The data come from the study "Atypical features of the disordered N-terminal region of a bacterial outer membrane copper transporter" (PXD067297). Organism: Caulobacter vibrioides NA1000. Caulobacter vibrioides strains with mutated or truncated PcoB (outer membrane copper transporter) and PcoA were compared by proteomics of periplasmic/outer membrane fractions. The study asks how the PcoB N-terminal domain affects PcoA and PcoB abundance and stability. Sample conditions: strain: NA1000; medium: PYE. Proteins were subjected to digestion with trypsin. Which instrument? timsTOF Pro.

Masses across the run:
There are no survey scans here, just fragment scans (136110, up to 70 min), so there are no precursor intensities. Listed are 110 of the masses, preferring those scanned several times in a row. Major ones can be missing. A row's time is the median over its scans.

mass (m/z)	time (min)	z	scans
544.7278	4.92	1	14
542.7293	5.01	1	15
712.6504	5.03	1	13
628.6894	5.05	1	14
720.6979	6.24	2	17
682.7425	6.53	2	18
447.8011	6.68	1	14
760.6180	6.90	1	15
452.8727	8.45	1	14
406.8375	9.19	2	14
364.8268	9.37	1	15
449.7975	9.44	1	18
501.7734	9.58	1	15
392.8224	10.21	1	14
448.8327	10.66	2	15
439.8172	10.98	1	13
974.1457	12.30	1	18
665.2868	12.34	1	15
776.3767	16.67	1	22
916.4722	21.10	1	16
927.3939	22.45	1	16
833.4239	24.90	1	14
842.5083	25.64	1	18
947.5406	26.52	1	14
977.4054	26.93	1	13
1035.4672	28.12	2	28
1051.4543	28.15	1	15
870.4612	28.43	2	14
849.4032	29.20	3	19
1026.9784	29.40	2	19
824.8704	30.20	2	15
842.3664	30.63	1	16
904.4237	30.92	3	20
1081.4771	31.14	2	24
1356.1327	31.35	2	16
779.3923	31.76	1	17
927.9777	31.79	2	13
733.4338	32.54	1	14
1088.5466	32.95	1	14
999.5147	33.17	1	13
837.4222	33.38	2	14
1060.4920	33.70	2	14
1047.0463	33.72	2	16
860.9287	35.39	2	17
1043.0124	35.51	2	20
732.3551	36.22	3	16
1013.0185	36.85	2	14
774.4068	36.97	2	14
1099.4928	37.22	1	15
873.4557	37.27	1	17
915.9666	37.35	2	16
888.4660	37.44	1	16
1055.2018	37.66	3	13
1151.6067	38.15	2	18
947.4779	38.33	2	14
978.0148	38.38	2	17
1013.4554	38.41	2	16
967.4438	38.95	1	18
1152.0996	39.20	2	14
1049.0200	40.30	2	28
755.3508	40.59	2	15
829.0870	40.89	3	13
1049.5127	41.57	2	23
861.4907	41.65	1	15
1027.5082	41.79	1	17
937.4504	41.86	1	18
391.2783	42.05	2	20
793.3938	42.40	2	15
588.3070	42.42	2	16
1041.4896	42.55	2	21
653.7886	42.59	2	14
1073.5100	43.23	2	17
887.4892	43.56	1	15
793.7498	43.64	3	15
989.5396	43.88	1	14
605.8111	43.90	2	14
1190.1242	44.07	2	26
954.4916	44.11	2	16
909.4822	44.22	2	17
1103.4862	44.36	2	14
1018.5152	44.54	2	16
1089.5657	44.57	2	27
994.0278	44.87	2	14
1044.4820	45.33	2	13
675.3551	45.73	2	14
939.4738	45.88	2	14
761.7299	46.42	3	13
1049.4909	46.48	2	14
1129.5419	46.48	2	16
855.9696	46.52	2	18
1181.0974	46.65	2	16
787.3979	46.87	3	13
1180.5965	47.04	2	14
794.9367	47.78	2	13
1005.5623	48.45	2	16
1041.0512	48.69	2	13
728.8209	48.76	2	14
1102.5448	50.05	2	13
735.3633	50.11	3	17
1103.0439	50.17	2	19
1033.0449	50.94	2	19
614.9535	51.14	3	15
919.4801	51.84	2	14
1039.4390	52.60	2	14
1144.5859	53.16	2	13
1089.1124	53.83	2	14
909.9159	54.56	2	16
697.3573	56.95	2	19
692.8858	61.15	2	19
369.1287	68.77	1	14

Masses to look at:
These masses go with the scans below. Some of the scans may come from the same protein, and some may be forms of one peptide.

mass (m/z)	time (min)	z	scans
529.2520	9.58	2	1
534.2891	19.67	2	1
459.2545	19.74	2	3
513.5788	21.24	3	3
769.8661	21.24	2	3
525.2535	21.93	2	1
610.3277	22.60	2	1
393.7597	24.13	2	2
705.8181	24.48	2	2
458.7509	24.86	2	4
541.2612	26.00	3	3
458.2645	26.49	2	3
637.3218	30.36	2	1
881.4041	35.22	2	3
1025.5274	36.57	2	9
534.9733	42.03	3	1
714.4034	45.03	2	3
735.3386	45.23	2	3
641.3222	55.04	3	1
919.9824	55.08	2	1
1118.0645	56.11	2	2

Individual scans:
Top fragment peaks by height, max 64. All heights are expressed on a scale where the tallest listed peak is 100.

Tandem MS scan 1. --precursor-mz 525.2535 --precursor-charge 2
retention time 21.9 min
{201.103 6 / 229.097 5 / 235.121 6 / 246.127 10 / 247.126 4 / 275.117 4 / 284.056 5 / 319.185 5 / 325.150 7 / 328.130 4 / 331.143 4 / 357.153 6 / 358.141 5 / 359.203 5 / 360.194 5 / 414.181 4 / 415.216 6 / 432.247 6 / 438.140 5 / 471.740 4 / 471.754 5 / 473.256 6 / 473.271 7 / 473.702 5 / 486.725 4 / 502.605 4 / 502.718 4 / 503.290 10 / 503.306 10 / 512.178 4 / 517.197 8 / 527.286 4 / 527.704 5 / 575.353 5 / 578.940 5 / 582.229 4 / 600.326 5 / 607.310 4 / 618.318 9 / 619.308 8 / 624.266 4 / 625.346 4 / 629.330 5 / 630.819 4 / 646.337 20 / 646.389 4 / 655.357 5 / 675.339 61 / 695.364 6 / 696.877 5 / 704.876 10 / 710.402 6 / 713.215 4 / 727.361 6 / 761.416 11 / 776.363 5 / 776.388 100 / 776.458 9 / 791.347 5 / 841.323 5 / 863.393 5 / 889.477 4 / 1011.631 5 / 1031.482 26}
Candidate sequences:
1. C(+57.02)LTGDALGSR (0.99)
Labelled peaks:
* 246.127 = a2
* 414.181 = b4-H2O
* 503.290 = y5
* 618.318 = y6
* 675.339 = y7
* 776.388 = y8
* 889.477 = y9

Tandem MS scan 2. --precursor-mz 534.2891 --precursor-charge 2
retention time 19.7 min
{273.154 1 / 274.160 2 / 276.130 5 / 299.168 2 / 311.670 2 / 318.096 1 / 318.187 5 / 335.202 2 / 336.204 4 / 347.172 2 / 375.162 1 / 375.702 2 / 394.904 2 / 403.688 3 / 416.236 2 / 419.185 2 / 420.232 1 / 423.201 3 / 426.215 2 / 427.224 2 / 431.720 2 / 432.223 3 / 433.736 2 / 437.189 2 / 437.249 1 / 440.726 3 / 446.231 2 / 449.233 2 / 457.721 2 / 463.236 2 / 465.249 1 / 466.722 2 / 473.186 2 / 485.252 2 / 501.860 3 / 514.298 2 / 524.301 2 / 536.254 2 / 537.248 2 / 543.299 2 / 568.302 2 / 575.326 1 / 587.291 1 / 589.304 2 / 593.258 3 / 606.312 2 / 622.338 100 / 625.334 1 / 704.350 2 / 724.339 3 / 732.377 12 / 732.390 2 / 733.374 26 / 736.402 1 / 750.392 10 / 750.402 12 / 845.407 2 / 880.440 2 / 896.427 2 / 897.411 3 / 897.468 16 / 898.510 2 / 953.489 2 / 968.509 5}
Candidate sequences:
1. VAFQPVNHR (0.99)
Labelled peaks:
* 311.670 = y5++
* 318.187 = b3
* 347.172 = int AFQ
* 375.702 = y6++
* 426.215 = y3
* 440.726 = y7-NH3++
* 446.231 = b4
* 449.233 = y7++
* 543.299 = b5
* 622.338 = y5
* 625.334 = b6-NH3
* 733.374 = y6-NH3
* 750.402 = y6
* 880.440 = y7-NH3
* 897.468 = y7
* 968.509 = y8

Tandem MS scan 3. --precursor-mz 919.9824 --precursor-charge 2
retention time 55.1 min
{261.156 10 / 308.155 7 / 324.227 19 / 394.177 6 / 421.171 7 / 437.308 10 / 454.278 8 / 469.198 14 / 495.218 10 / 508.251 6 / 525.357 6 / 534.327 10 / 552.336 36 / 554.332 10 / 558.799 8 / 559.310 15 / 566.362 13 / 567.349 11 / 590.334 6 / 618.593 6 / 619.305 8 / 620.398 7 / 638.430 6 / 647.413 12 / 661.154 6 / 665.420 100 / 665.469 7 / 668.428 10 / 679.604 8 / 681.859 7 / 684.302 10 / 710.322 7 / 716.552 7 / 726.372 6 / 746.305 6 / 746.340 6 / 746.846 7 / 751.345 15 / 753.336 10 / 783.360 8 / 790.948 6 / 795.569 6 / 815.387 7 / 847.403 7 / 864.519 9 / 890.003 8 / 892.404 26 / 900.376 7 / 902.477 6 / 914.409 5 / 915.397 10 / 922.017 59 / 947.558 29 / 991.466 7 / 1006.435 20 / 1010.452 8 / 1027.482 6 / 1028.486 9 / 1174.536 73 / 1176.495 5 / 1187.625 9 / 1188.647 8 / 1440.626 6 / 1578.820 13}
Candidate sequences:
1. EVPLLIPANPDNAAYLE (0.90)
Labelled peaks:
* 308.155 = b3-H2O
* 324.227 = int PLL
* 495.218 = int PANPD
* 534.327 = b5-H2O
* 552.336 = b5
* 647.413 = b6-H2O
* 665.420 = b6
* 892.404 = y8
* 947.558 = b9
* 1006.435 = y9
* 1174.536 = y11
* 1578.820 = b15

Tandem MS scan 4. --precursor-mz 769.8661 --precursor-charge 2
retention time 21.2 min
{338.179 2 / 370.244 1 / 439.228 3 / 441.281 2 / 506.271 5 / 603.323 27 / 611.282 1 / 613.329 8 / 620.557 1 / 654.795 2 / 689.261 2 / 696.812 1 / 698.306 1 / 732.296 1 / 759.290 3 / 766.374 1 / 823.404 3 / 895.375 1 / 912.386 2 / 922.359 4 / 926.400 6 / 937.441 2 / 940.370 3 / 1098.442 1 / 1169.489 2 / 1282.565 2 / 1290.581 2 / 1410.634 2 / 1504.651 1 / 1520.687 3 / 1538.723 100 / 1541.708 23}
Candidate sequences:
1. KQLAGDPMSGDTYR (0.99)
Labelled peaks:
* 338.179 = y2
* 370.244 = b3
* 439.228 = y3
* 441.281 = b4
* 611.282 = y5
* 613.329 = b6
* 696.812 = y13-H2O++
* 698.306 = y6
* 823.404 = b8-H2O
* 926.400 = y8
* 1098.442 = y10
* 1169.489 = y11
* 1282.565 = y12
* 1410.634 = y13
* 1538.723 = precursor

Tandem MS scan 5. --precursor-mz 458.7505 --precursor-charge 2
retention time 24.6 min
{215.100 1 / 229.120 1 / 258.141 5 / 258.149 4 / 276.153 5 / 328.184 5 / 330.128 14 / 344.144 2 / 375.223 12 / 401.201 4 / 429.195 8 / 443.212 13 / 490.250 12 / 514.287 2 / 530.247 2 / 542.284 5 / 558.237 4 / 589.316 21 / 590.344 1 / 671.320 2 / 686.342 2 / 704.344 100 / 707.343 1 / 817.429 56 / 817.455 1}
Candidate sequences:
1. VLDVDVEK (0.99)
Labelled peaks:
* 215.100 = int DV
* 258.141 = y2-H2O
* 276.153 = y2
* 328.184 = b3
* 330.128 = int DVD
* 344.144 = int DVE
* 375.223 = y3
* 429.195 = int DVDV
* 443.212 = int LDVD
* 490.250 = y4
* 514.287 = a5
* 542.284 = b5
* 589.316 = y5
* 686.342 = y6-H2O
* 704.344 = y6
* 817.429 = y7

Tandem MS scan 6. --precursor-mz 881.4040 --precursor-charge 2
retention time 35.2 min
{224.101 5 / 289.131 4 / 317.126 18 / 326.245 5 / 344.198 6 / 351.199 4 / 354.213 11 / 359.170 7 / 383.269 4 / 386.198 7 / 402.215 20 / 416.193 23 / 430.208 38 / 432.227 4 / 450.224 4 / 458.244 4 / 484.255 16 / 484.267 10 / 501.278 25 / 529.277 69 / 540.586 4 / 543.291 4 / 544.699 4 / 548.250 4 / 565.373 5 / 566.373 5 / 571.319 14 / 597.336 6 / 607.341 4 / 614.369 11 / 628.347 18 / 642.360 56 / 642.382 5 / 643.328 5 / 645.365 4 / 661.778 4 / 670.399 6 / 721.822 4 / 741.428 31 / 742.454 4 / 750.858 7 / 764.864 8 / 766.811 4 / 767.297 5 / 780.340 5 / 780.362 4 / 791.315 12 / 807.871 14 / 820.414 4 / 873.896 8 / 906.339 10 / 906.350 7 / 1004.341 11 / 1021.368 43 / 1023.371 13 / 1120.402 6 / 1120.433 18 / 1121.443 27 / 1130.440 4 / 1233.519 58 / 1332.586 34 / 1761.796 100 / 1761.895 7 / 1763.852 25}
Candidate sequences:
1. AGGMIVLVDDEDRENE (0.99)
Labelled peaks:
* 289.131 = a4
* 317.126 = b4
* 326.245 = int IVL
* 344.198 = int MIV
* 359.170 = int GGMI
* 402.215 = a5
* 430.208 = b5
* 529.277 = b6
* 614.369 = a7
* 642.360 = b7
* 741.428 = b8
* 780.340 = y13-NH3++
* 791.315 = y6
* 807.871 = b15++
* 906.339 = y7
* 1004.341 = y8-NH3
* 1021.368 = y8
* 1120.433 = y9
* 1233.519 = y10
* 1332.586 = y11
* 1761.796 = precursor

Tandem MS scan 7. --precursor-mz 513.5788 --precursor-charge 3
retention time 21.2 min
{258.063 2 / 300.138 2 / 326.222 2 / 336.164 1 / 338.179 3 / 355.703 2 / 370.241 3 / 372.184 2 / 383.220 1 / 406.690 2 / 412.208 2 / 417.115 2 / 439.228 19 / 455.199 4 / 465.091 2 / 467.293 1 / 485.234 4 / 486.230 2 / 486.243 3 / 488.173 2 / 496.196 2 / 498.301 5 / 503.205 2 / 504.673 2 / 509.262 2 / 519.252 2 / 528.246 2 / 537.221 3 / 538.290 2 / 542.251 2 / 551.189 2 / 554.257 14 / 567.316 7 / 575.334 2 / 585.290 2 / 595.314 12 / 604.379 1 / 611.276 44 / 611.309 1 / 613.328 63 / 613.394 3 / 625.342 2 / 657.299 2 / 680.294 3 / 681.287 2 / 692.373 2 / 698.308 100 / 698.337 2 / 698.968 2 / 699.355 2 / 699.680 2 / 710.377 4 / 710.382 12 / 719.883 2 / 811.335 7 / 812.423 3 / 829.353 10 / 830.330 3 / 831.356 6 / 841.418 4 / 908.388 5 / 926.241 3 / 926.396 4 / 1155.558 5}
The same neutral mass as scan 4, in a different charge state and at about the same time. The peaks in common include that scan's b3, b6, y2, y3, y5, y6 and y8.
Candidate sequences:
1. KQLAGDPMSGDTYR (0.99)
Labelled peaks:
* 338.179 = y2
* 370.241 = b3
* 412.208 = b8-H2O++
* 439.228 = y3
* 498.301 = b5
* 537.221 = y4-NH3
* 554.257 = y4
* 595.314 = b6-H2O
* 611.276 = y5
* 613.328 = b6
* 680.294 = y6-H2O
* 681.287 = y6-NH3
* 692.373 = b7-H2O
* 698.308 = y6
* 710.382 = b7
* 811.335 = y7-H2O
* 829.353 = y7
* 841.418 = b8
* 908.388 = y8-H2O
* 926.396 = y8

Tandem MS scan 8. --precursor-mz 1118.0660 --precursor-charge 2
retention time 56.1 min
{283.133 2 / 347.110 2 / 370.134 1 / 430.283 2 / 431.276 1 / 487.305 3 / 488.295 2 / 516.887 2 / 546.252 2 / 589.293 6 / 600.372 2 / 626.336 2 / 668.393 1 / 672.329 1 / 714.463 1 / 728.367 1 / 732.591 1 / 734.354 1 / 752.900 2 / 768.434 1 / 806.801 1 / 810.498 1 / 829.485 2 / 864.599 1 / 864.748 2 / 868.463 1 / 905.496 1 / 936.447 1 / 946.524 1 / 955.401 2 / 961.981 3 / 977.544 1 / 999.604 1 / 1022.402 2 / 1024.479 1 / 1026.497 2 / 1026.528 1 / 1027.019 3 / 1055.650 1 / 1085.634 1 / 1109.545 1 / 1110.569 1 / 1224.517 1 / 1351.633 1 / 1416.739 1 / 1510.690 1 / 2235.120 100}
Candidate sequences:
1. AIEQFGSSDSGASLGDILGAALR (0.60)
2. none of these (0.40)
Labelled peaks:
* 430.283 = y4
* 487.305 = y5
* 589.293 = b5
* 600.372 = y6
* 810.498 = y8-H2O
* 1085.634 = y11
* 1109.545 = precursor-NH3++
* 2235.120 = precursor

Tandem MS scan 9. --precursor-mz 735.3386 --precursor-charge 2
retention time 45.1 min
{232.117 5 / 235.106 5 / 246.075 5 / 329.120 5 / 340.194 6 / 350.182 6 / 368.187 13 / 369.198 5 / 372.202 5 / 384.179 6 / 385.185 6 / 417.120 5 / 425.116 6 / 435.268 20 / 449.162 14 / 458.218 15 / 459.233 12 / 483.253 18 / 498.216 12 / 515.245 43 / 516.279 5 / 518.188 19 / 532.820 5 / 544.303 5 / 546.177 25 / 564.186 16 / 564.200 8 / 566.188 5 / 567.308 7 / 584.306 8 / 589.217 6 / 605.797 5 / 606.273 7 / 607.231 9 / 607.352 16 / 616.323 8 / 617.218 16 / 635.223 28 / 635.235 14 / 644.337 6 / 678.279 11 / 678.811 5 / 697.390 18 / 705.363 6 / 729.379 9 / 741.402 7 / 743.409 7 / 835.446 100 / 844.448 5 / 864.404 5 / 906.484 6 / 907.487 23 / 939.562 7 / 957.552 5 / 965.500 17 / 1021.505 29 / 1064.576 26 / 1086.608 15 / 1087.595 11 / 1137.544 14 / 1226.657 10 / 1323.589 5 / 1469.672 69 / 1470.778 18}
Candidate sequences:
1. FGEDDAPMTAFIR (0.90)
Labelled peaks:
* 417.120 = int GEDD
* 435.268 = y3
* 449.162 = b4
* 546.177 = b5-H2O
* 564.200 = b5
* 607.231 = a6
* 607.352 = y5
* 617.218 = b6-H2O
* 635.235 = b6
* 835.446 = y7
* 906.484 = y8
* 1021.505 = y9
* 1469.672 = precursor

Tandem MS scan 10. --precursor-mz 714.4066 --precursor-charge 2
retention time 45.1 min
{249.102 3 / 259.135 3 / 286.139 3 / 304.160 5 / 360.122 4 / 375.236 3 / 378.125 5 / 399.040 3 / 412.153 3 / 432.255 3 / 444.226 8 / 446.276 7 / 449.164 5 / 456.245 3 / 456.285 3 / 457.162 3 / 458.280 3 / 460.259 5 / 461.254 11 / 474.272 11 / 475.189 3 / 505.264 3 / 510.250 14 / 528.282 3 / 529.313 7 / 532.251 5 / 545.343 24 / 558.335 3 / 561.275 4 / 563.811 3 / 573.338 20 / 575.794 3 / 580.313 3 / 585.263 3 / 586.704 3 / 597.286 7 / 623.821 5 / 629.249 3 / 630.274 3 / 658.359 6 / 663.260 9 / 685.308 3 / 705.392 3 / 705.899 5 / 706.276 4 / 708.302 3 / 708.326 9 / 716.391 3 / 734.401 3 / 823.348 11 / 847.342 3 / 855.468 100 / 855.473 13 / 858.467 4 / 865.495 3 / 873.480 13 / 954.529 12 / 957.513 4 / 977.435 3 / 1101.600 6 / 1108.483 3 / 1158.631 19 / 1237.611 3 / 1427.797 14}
Candidate sequences:
1. IGVGFVPAENLVGR (0.80)
2. none of these (0.20)
Labelled peaks:
* 446.276 = a5
* 456.245 = int ENLV
* 474.272 = b5
* 545.343 = a6
* 558.335 = y5
* 573.338 = b6
* 705.392 = precursor-H2O++
* 705.899 = precursor-NH3++
* 855.468 = y8
* 954.529 = y9
* 1101.600 = y10
* 1158.631 = y11
* 1427.797 = precursor

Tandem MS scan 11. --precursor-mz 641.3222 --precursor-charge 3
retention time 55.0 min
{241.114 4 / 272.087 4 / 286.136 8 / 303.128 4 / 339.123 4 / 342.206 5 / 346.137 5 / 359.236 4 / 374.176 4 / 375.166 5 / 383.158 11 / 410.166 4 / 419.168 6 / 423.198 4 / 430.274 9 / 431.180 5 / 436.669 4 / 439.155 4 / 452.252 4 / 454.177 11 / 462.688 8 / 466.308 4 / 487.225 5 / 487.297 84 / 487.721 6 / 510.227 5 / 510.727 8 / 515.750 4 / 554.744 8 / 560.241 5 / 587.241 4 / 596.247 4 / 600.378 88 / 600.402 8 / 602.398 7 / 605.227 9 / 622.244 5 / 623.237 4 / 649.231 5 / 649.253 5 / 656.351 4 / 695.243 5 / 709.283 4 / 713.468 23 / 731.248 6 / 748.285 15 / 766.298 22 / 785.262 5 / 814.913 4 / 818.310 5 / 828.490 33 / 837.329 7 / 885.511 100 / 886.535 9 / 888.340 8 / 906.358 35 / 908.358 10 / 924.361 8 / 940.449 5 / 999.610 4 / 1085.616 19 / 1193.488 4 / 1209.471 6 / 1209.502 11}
Candidate sequences:
1. QFGSSDSGASLGDILGAALR (0.99)
Labelled peaks:
* 286.136 = int LGD
* 303.128 = int SGAS
* 359.236 = y3
* 430.274 = y4
* 487.297 = y5
* 600.378 = y6
* 605.227 = b6-NH3
* 622.244 = b6
* 709.283 = b7
* 713.468 = y7
* 748.285 = b8-H2O
* 766.298 = b8
* 814.913 = y18-H2O++
* 828.490 = y8
* 837.329 = b9
* 885.511 = y9
* 906.358 = b10-H2O
* 924.361 = b10
* 1085.616 = y11
* 1209.502 = b13

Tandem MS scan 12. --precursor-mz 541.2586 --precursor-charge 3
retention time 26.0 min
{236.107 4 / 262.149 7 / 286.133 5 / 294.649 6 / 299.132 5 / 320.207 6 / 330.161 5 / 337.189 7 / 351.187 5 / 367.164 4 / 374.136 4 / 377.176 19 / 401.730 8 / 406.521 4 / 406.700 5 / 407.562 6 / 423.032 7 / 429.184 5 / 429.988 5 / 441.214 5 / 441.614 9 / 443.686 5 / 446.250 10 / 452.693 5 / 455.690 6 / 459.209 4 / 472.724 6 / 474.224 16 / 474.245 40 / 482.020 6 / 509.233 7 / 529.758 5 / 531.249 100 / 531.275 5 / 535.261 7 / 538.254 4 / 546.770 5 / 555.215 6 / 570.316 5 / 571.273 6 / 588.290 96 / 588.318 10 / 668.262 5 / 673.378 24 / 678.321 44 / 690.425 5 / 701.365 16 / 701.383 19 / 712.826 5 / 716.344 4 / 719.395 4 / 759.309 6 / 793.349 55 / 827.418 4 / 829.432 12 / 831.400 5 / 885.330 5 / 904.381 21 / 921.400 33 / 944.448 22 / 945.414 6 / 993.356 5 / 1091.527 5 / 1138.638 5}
Candidate sequences:
1. GRPYNIQDFGPDSR (0.99)
Labelled peaks:
* 262.149 = y2
* 286.133 = b5-NH3++
* 294.649 = b5++
* 351.187 = b6++
* 377.176 = y3
* 406.700 = b7-NH3++
* 446.250 = a4
* 452.693 = y8-NH3++
* 472.724 = b8++
* 474.224 = y4
* 474.245 = b4
* 509.233 = y9-NH3++
* 531.249 = y5
* 535.261 = precursor-H2O+++
* 571.273 = b5-NH3
* 588.290 = b5
* 673.378 = a6
* 678.321 = y6
* 701.365 = b6
* 793.349 = y7
* 829.432 = b7
* 904.381 = y8-NH3
* 921.400 = y8
* 944.448 = b8
* 1091.527 = b9

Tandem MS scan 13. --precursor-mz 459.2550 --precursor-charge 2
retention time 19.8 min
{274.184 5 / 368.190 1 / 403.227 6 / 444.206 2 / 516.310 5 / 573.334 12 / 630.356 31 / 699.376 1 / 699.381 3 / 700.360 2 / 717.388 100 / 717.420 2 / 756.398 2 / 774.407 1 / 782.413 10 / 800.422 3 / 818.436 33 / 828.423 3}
Candidate sequences:
1. VTSGGIEVR (0.99)
Labelled peaks:
* 274.184 = y2
* 403.227 = y3
* 516.310 = y4
* 573.334 = y5
* 630.356 = y6
* 699.376 = y7-H2O
* 700.360 = y7-NH3
* 717.388 = y7
* 800.422 = y8-H2O
* 818.436 = y8

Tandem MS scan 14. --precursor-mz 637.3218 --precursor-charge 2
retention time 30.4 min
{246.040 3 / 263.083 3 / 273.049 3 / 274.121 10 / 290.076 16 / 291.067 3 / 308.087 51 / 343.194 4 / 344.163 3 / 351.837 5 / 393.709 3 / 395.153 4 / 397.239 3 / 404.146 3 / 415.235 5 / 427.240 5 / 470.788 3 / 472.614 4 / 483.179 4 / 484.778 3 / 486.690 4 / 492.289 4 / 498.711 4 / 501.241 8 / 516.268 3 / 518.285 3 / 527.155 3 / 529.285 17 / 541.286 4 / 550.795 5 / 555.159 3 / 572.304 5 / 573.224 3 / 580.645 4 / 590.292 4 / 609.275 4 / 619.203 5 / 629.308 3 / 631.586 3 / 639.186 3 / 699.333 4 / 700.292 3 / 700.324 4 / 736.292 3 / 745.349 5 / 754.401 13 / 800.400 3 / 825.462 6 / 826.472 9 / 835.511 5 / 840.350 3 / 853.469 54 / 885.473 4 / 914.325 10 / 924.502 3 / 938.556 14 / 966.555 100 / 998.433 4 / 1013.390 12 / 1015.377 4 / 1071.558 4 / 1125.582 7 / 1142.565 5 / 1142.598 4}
Candidate sequences:
1. MAGLRPAGVIC(+57.02)E (0.99)
Labelled peaks:
* 274.121 = int IC(+57.02)
* 290.076 = y2-H2O
* 308.087 = y2
* 427.240 = b9++
* 529.285 = b5
* 745.349 = y7
* 754.401 = b8
* 853.469 = b9
* 938.556 = a10
* 966.555 = b10
* 1071.558 = y10
* 1125.582 = y11-NH3
* 1142.598 = y11

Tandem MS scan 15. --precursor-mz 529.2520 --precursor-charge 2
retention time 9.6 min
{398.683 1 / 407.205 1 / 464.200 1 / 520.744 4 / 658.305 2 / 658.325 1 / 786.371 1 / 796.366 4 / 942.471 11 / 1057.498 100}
Candidate sequences:
1. DRQEQRPE (0.99)
Labelled peaks:
* 398.683 = b6-NH3++
* 407.205 = b6++
* 520.744 = precursor-NH3++
* 658.325 = y5
* 786.371 = y6
* 796.366 = b6-NH3
* 942.471 = y7
* 1057.498 = precursor

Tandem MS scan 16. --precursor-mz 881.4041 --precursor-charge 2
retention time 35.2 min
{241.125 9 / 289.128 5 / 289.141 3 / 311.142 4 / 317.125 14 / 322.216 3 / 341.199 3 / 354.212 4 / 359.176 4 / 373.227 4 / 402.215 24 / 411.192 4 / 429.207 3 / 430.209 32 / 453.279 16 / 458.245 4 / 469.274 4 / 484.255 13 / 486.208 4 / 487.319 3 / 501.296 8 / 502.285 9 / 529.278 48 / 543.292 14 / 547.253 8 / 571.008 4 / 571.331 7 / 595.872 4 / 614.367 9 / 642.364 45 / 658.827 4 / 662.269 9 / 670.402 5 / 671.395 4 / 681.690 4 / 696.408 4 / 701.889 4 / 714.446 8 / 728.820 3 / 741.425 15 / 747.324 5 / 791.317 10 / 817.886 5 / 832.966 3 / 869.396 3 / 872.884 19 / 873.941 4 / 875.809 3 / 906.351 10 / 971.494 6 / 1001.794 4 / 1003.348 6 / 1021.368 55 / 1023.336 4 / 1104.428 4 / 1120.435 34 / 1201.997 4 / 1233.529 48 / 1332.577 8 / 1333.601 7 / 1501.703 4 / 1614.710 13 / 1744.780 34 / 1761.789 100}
Same precursor as scan 6 and at about the same time. The peaks in common include scan 6's b7, b8, y6, y7, y8, y9, y10 and y11.
Candidate sequences:
1. AGGMIVLVDDEDRENE (0.99)
Labelled peaks:
* 317.125 = b4
* 359.176 = int GGMI
* 402.215 = a5
* 430.209 = b5
* 529.278 = b6
* 547.253 = y4
* 614.367 = a7
* 642.364 = b7
* 662.269 = y5
* 741.425 = b8
* 791.317 = y6
* 872.884 = precursor-NH3++
* 906.351 = y7
* 971.494 = b10
* 1003.348 = y8-H2O
* 1021.368 = y8
* 1120.435 = y9
* 1233.529 = y10
* 1332.577 = y11
* 1761.789 = precursor

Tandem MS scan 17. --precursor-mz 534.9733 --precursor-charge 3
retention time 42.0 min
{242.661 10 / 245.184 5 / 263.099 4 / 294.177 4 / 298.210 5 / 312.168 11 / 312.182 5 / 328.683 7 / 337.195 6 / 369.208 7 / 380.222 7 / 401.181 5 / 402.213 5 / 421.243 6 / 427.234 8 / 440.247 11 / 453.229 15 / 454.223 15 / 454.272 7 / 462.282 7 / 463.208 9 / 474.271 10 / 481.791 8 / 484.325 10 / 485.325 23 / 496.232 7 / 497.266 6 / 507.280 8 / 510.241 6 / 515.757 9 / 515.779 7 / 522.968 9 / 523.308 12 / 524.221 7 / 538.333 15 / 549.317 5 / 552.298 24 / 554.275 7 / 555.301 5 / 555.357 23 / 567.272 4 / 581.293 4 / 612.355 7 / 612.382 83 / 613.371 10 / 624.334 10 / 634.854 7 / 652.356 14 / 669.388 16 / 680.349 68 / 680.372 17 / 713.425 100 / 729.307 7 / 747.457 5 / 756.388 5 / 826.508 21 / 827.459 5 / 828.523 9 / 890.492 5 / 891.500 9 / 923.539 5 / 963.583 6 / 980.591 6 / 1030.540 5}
Candidate sequences:
1. HLAMVAGPLTGAPLVR (0.99)
Labelled peaks:
* 242.661 = y4++
* 312.168 = b6++
* 369.208 = int GPLT
* 440.247 = int PLTGA
* 453.229 = b4
* 462.282 = y9++
* 481.791 = y10-H2O++
* 484.325 = y4
* 515.779 = b11-H2O++
* 538.333 = y5-NH3
* 552.298 = b5
* 555.357 = y5
* 612.382 = y6
* 652.356 = a7
* 680.349 = b7
* 713.425 = y7
* 826.508 = y8
* 890.492 = b9
* 980.591 = y10
* 1030.540 = b11-H2O

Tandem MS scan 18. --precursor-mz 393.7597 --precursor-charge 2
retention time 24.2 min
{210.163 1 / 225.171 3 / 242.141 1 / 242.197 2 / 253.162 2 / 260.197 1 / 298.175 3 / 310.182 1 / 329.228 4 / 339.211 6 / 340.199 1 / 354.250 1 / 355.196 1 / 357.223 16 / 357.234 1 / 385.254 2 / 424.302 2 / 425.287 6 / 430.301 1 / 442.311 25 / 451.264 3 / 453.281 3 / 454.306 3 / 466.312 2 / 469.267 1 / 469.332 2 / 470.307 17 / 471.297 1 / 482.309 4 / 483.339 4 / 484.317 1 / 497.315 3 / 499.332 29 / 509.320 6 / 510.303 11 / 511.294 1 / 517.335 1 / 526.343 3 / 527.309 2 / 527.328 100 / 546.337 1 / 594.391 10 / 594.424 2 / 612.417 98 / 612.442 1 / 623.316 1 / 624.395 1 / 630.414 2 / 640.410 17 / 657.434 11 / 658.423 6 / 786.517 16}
Candidate sequences:
1. RISLGIK (0.99)
Labelled peaks:
* 242.197 = a2
* 253.162 = b2-NH3
* 260.197 = y2
* 329.228 = a3
* 339.211 = b3-H2O
* 340.199 = b3-NH3
* 357.223 = b3
* 385.254 = precursor-NH3++
* 430.301 = y4
* 442.311 = a4
* 453.281 = b4-NH3
* 470.307 = b4
* 499.332 = a5
* 509.320 = b5-H2O
* 510.303 = b5-NH3
* 517.335 = y5
* 527.328 = b5
* 612.417 = a6
* 630.414 = y6
* 640.410 = b6
* 786.517 = precursor

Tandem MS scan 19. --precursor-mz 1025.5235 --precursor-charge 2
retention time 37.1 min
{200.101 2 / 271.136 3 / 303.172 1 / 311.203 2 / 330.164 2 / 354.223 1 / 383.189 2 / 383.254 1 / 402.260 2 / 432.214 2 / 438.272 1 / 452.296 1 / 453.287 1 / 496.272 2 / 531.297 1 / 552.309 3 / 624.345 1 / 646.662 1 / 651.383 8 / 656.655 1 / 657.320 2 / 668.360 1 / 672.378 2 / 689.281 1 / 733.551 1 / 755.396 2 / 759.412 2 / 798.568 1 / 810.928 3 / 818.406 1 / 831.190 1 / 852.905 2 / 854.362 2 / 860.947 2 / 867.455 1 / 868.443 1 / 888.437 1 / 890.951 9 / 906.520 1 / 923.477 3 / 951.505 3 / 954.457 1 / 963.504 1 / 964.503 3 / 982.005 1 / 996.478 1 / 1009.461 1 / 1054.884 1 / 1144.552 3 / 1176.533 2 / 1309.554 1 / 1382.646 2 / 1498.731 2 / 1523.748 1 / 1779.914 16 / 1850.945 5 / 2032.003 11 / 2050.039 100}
Candidate sequences:
1. AQAPALVDTGYGFTQQVQR (0.99)
Labelled peaks:
* 200.101 = b2
* 271.136 = b3
* 303.172 = y2
* 552.309 = b6
* 651.383 = b7
* 759.412 = y6
* 867.455 = b9
* 963.504 = y8
* 1144.552 = b12
* 1382.646 = y12-NH3
* 1498.731 = y13
* 1779.914 = y16
* 1850.945 = y17
* 2050.039 = precursor

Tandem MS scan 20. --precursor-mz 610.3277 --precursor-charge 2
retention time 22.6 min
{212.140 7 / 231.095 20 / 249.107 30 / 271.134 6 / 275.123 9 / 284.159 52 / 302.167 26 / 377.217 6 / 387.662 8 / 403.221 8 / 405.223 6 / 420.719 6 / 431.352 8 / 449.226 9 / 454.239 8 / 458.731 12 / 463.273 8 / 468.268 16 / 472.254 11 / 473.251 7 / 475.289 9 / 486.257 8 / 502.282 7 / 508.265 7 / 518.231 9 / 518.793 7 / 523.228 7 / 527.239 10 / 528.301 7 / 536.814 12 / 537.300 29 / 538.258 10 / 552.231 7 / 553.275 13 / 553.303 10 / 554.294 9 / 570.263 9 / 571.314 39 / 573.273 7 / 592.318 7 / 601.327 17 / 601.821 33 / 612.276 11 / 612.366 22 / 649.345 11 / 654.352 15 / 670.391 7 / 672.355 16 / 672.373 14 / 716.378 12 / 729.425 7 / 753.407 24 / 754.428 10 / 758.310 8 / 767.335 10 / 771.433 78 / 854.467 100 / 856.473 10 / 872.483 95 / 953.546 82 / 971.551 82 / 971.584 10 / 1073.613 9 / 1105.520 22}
Candidate sequences:
1. KNQTVTVTVTE (0.99)
Labelled peaks:
* 231.095 = y2-H2O
* 249.107 = y2
* 377.217 = b7-H2O++
* 449.226 = y4
* 454.239 = b4-H2O
* 472.254 = b4
* 528.301 = b10-NH3++
* 553.303 = b5-H2O
* 554.294 = b5-NH3
* 571.314 = b5
* 601.327 = precursor-H2O++
* 601.821 = precursor-NH3++
* 649.345 = y6
* 654.352 = b6-H2O
* 672.373 = b6
* 771.433 = b7
* 854.467 = b8-H2O
* 872.483 = b8
* 953.546 = b9-H2O
* 971.551 = b9

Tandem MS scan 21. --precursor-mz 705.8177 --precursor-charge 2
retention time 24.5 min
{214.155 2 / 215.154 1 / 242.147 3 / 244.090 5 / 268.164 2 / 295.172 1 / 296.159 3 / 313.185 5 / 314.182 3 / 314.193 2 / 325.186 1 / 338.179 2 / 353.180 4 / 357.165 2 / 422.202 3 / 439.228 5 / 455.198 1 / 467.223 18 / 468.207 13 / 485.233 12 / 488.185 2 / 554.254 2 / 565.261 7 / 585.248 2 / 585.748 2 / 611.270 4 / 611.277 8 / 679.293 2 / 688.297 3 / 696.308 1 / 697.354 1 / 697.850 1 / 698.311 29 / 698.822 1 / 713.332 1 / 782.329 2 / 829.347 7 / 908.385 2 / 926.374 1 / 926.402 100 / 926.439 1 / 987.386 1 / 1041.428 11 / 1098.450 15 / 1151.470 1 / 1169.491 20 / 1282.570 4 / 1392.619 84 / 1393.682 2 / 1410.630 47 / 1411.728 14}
Against scan 7, this peptide measures about 128.09 Da lighter. The peaks in common include scan 7's y2, y3, y4, y5, y6, y7 and y8. Shifted by that mass: scan 7's b3 to 242.147 (b2 here), b6 to 485.233 (b5 here), b8 to 713.332 (b7 here).
Candidate sequences:
1. QLAGDPMSGDTYR (0.99)
Labelled peaks:
* 214.155 = a2
* 242.147 = b2
* 295.172 = b3-H2O
* 296.159 = b3-NH3
* 313.185 = b3
* 338.179 = y2
* 353.180 = b4-NH3
* 422.202 = y3-NH3
* 439.228 = y3
* 467.223 = b5-H2O
* 468.207 = b5-NH3
* 485.233 = b5
* 554.254 = y4
* 565.261 = b6-NH3
* 585.248 = y11++
* 585.748 = y11++ isotope
* 611.277 = y5
* 696.308 = b7-NH3
* 698.311 = y6
* 713.332 = b7
* 829.347 = y7
* 908.385 = y8-H2O
* 926.402 = y8
* 1041.428 = y9
* 1098.450 = y10
* 1151.470 = y11-H2O
* 1169.491 = y11
* 1282.570 = y12
* 1410.630 = precursor

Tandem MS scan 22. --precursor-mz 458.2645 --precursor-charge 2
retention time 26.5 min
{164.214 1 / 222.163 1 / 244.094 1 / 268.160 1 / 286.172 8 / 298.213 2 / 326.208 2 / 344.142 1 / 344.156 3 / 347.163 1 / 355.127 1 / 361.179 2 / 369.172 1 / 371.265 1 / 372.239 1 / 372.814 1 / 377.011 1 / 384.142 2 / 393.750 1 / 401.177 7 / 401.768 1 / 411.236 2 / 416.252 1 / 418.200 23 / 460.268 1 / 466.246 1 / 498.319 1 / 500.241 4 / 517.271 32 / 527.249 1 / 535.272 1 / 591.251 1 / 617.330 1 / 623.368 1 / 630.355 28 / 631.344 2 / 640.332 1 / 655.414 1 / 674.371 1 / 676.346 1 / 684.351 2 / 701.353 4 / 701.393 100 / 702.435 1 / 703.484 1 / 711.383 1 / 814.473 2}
Candidate sequences:
1. TLALVGGER (0.99)
Labelled peaks:
* 268.160 = b3-H2O
* 286.172 = b3
* 298.213 = int LAL
* 344.156 = y3-NH3
* 361.179 = y3
* 401.177 = y4-NH3
* 418.200 = y4
* 498.319 = b5
* 500.241 = y5-NH3
* 517.271 = y5
* 630.355 = y6
* 684.351 = y7-NH3
* 701.393 = y7
* 814.473 = y8

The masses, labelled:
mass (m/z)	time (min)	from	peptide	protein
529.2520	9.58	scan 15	DRQEQRPE	30S ribosomal protein S1 (A0A0H3CCW5)
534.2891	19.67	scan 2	VAFQPVNHR	Glycosyl transferase family protein (A0A0H3C700)
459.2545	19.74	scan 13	VTSGGIEVR	30S ribosomal protein S1 (A0A0H3CCW5)
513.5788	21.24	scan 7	KQLAGDPMSGDTYR	30S ribosomal protein S1 (A0A0H3CCW5)
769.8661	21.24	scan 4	KQLAGDPMSGDTYR	30S ribosomal protein S1 (A0A0H3CCW5)
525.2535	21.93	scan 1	C(+57.02)LTGDALGSR	ribA
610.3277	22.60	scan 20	KNQTVTVTVTE	30S ribosomal protein S1 (A0A0H3CCW5)
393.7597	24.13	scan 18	RISLGIK	30S ribosomal protein S1 (A0A0H3CCW5)
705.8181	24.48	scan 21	QLAGDPMSGDTYR	30S ribosomal protein S1 (A0A0H3CCW5)
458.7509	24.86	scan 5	VLDVDVEK	30S ribosomal protein S1 (A0A0H3CCW5)
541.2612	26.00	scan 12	GRPYNIQDFGPDSR	Signal peptidase I (A0A0H3C8K1)
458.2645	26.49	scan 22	TLALVGGER	Glycosyl transferase family protein (A0A0H3C700)
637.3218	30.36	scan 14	MAGLRPAGVIC(+57.02)E	ribA
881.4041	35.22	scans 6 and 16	AGGMIVLVDDEDRENE	ribA
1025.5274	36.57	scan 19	AQAPALVDTGYGFTQQVQR	Signal peptidase I (A0A0H3C8K1)
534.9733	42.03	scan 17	HLAMVAGPLTGAPLVR	ribA
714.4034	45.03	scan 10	IGVGFVPAENLVGR (uncertain)	Signal peptidase I (A0A0H3C8K1), if the peptide is right
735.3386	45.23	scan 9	FGEDDAPMTAFIR	30S ribosomal protein S1 (A0A0H3CCW5)
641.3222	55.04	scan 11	QFGSSDSGASLGDILGAALR	30S ribosomal protein S1 (A0A0H3CCW5)
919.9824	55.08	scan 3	EVPLLIPANPDNAAYLE	ribA
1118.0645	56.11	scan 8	AIEQFGSSDSGASLGDILGAALR (uncertain)	30S ribosomal protein S1 (A0A0H3CCW5), if the peptide is right

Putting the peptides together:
- Scans 1, 3, 6, 14, 16 and 17: 5 peptides of Multifunctional fusion protein (ribA, A0A0H3C6U2). These scans cover residues 13-28, 151-162, 235-250, 255-264 and 370-386 of its 400 residues.
- Scans 2 and 22: 2 peptides of Glycosyl transferase family protein (CCNA_00502, A0A0H3C700). These scans cover residues 121-129 and 196-204 of its 245 residues.
- Scans 4, 5, 7, 9, 11, 13, 15, 18, 20 and 21: 9 peptides of 30S ribosomal protein S1 (CCNA_03702, A0A0H3CCW5). These scans cover residues 429-436, 438-490, 497-504 and 544-563 of its 569 residues. Scan 8 may belong here too.
- Scans 12 and 19: 2 peptides of Signal peptidase I (CCNA_01629, A0A0H3C8K1). These scans cover residues 140-158 and 166-179 of its 281 residues. Scan 10 may belong here too.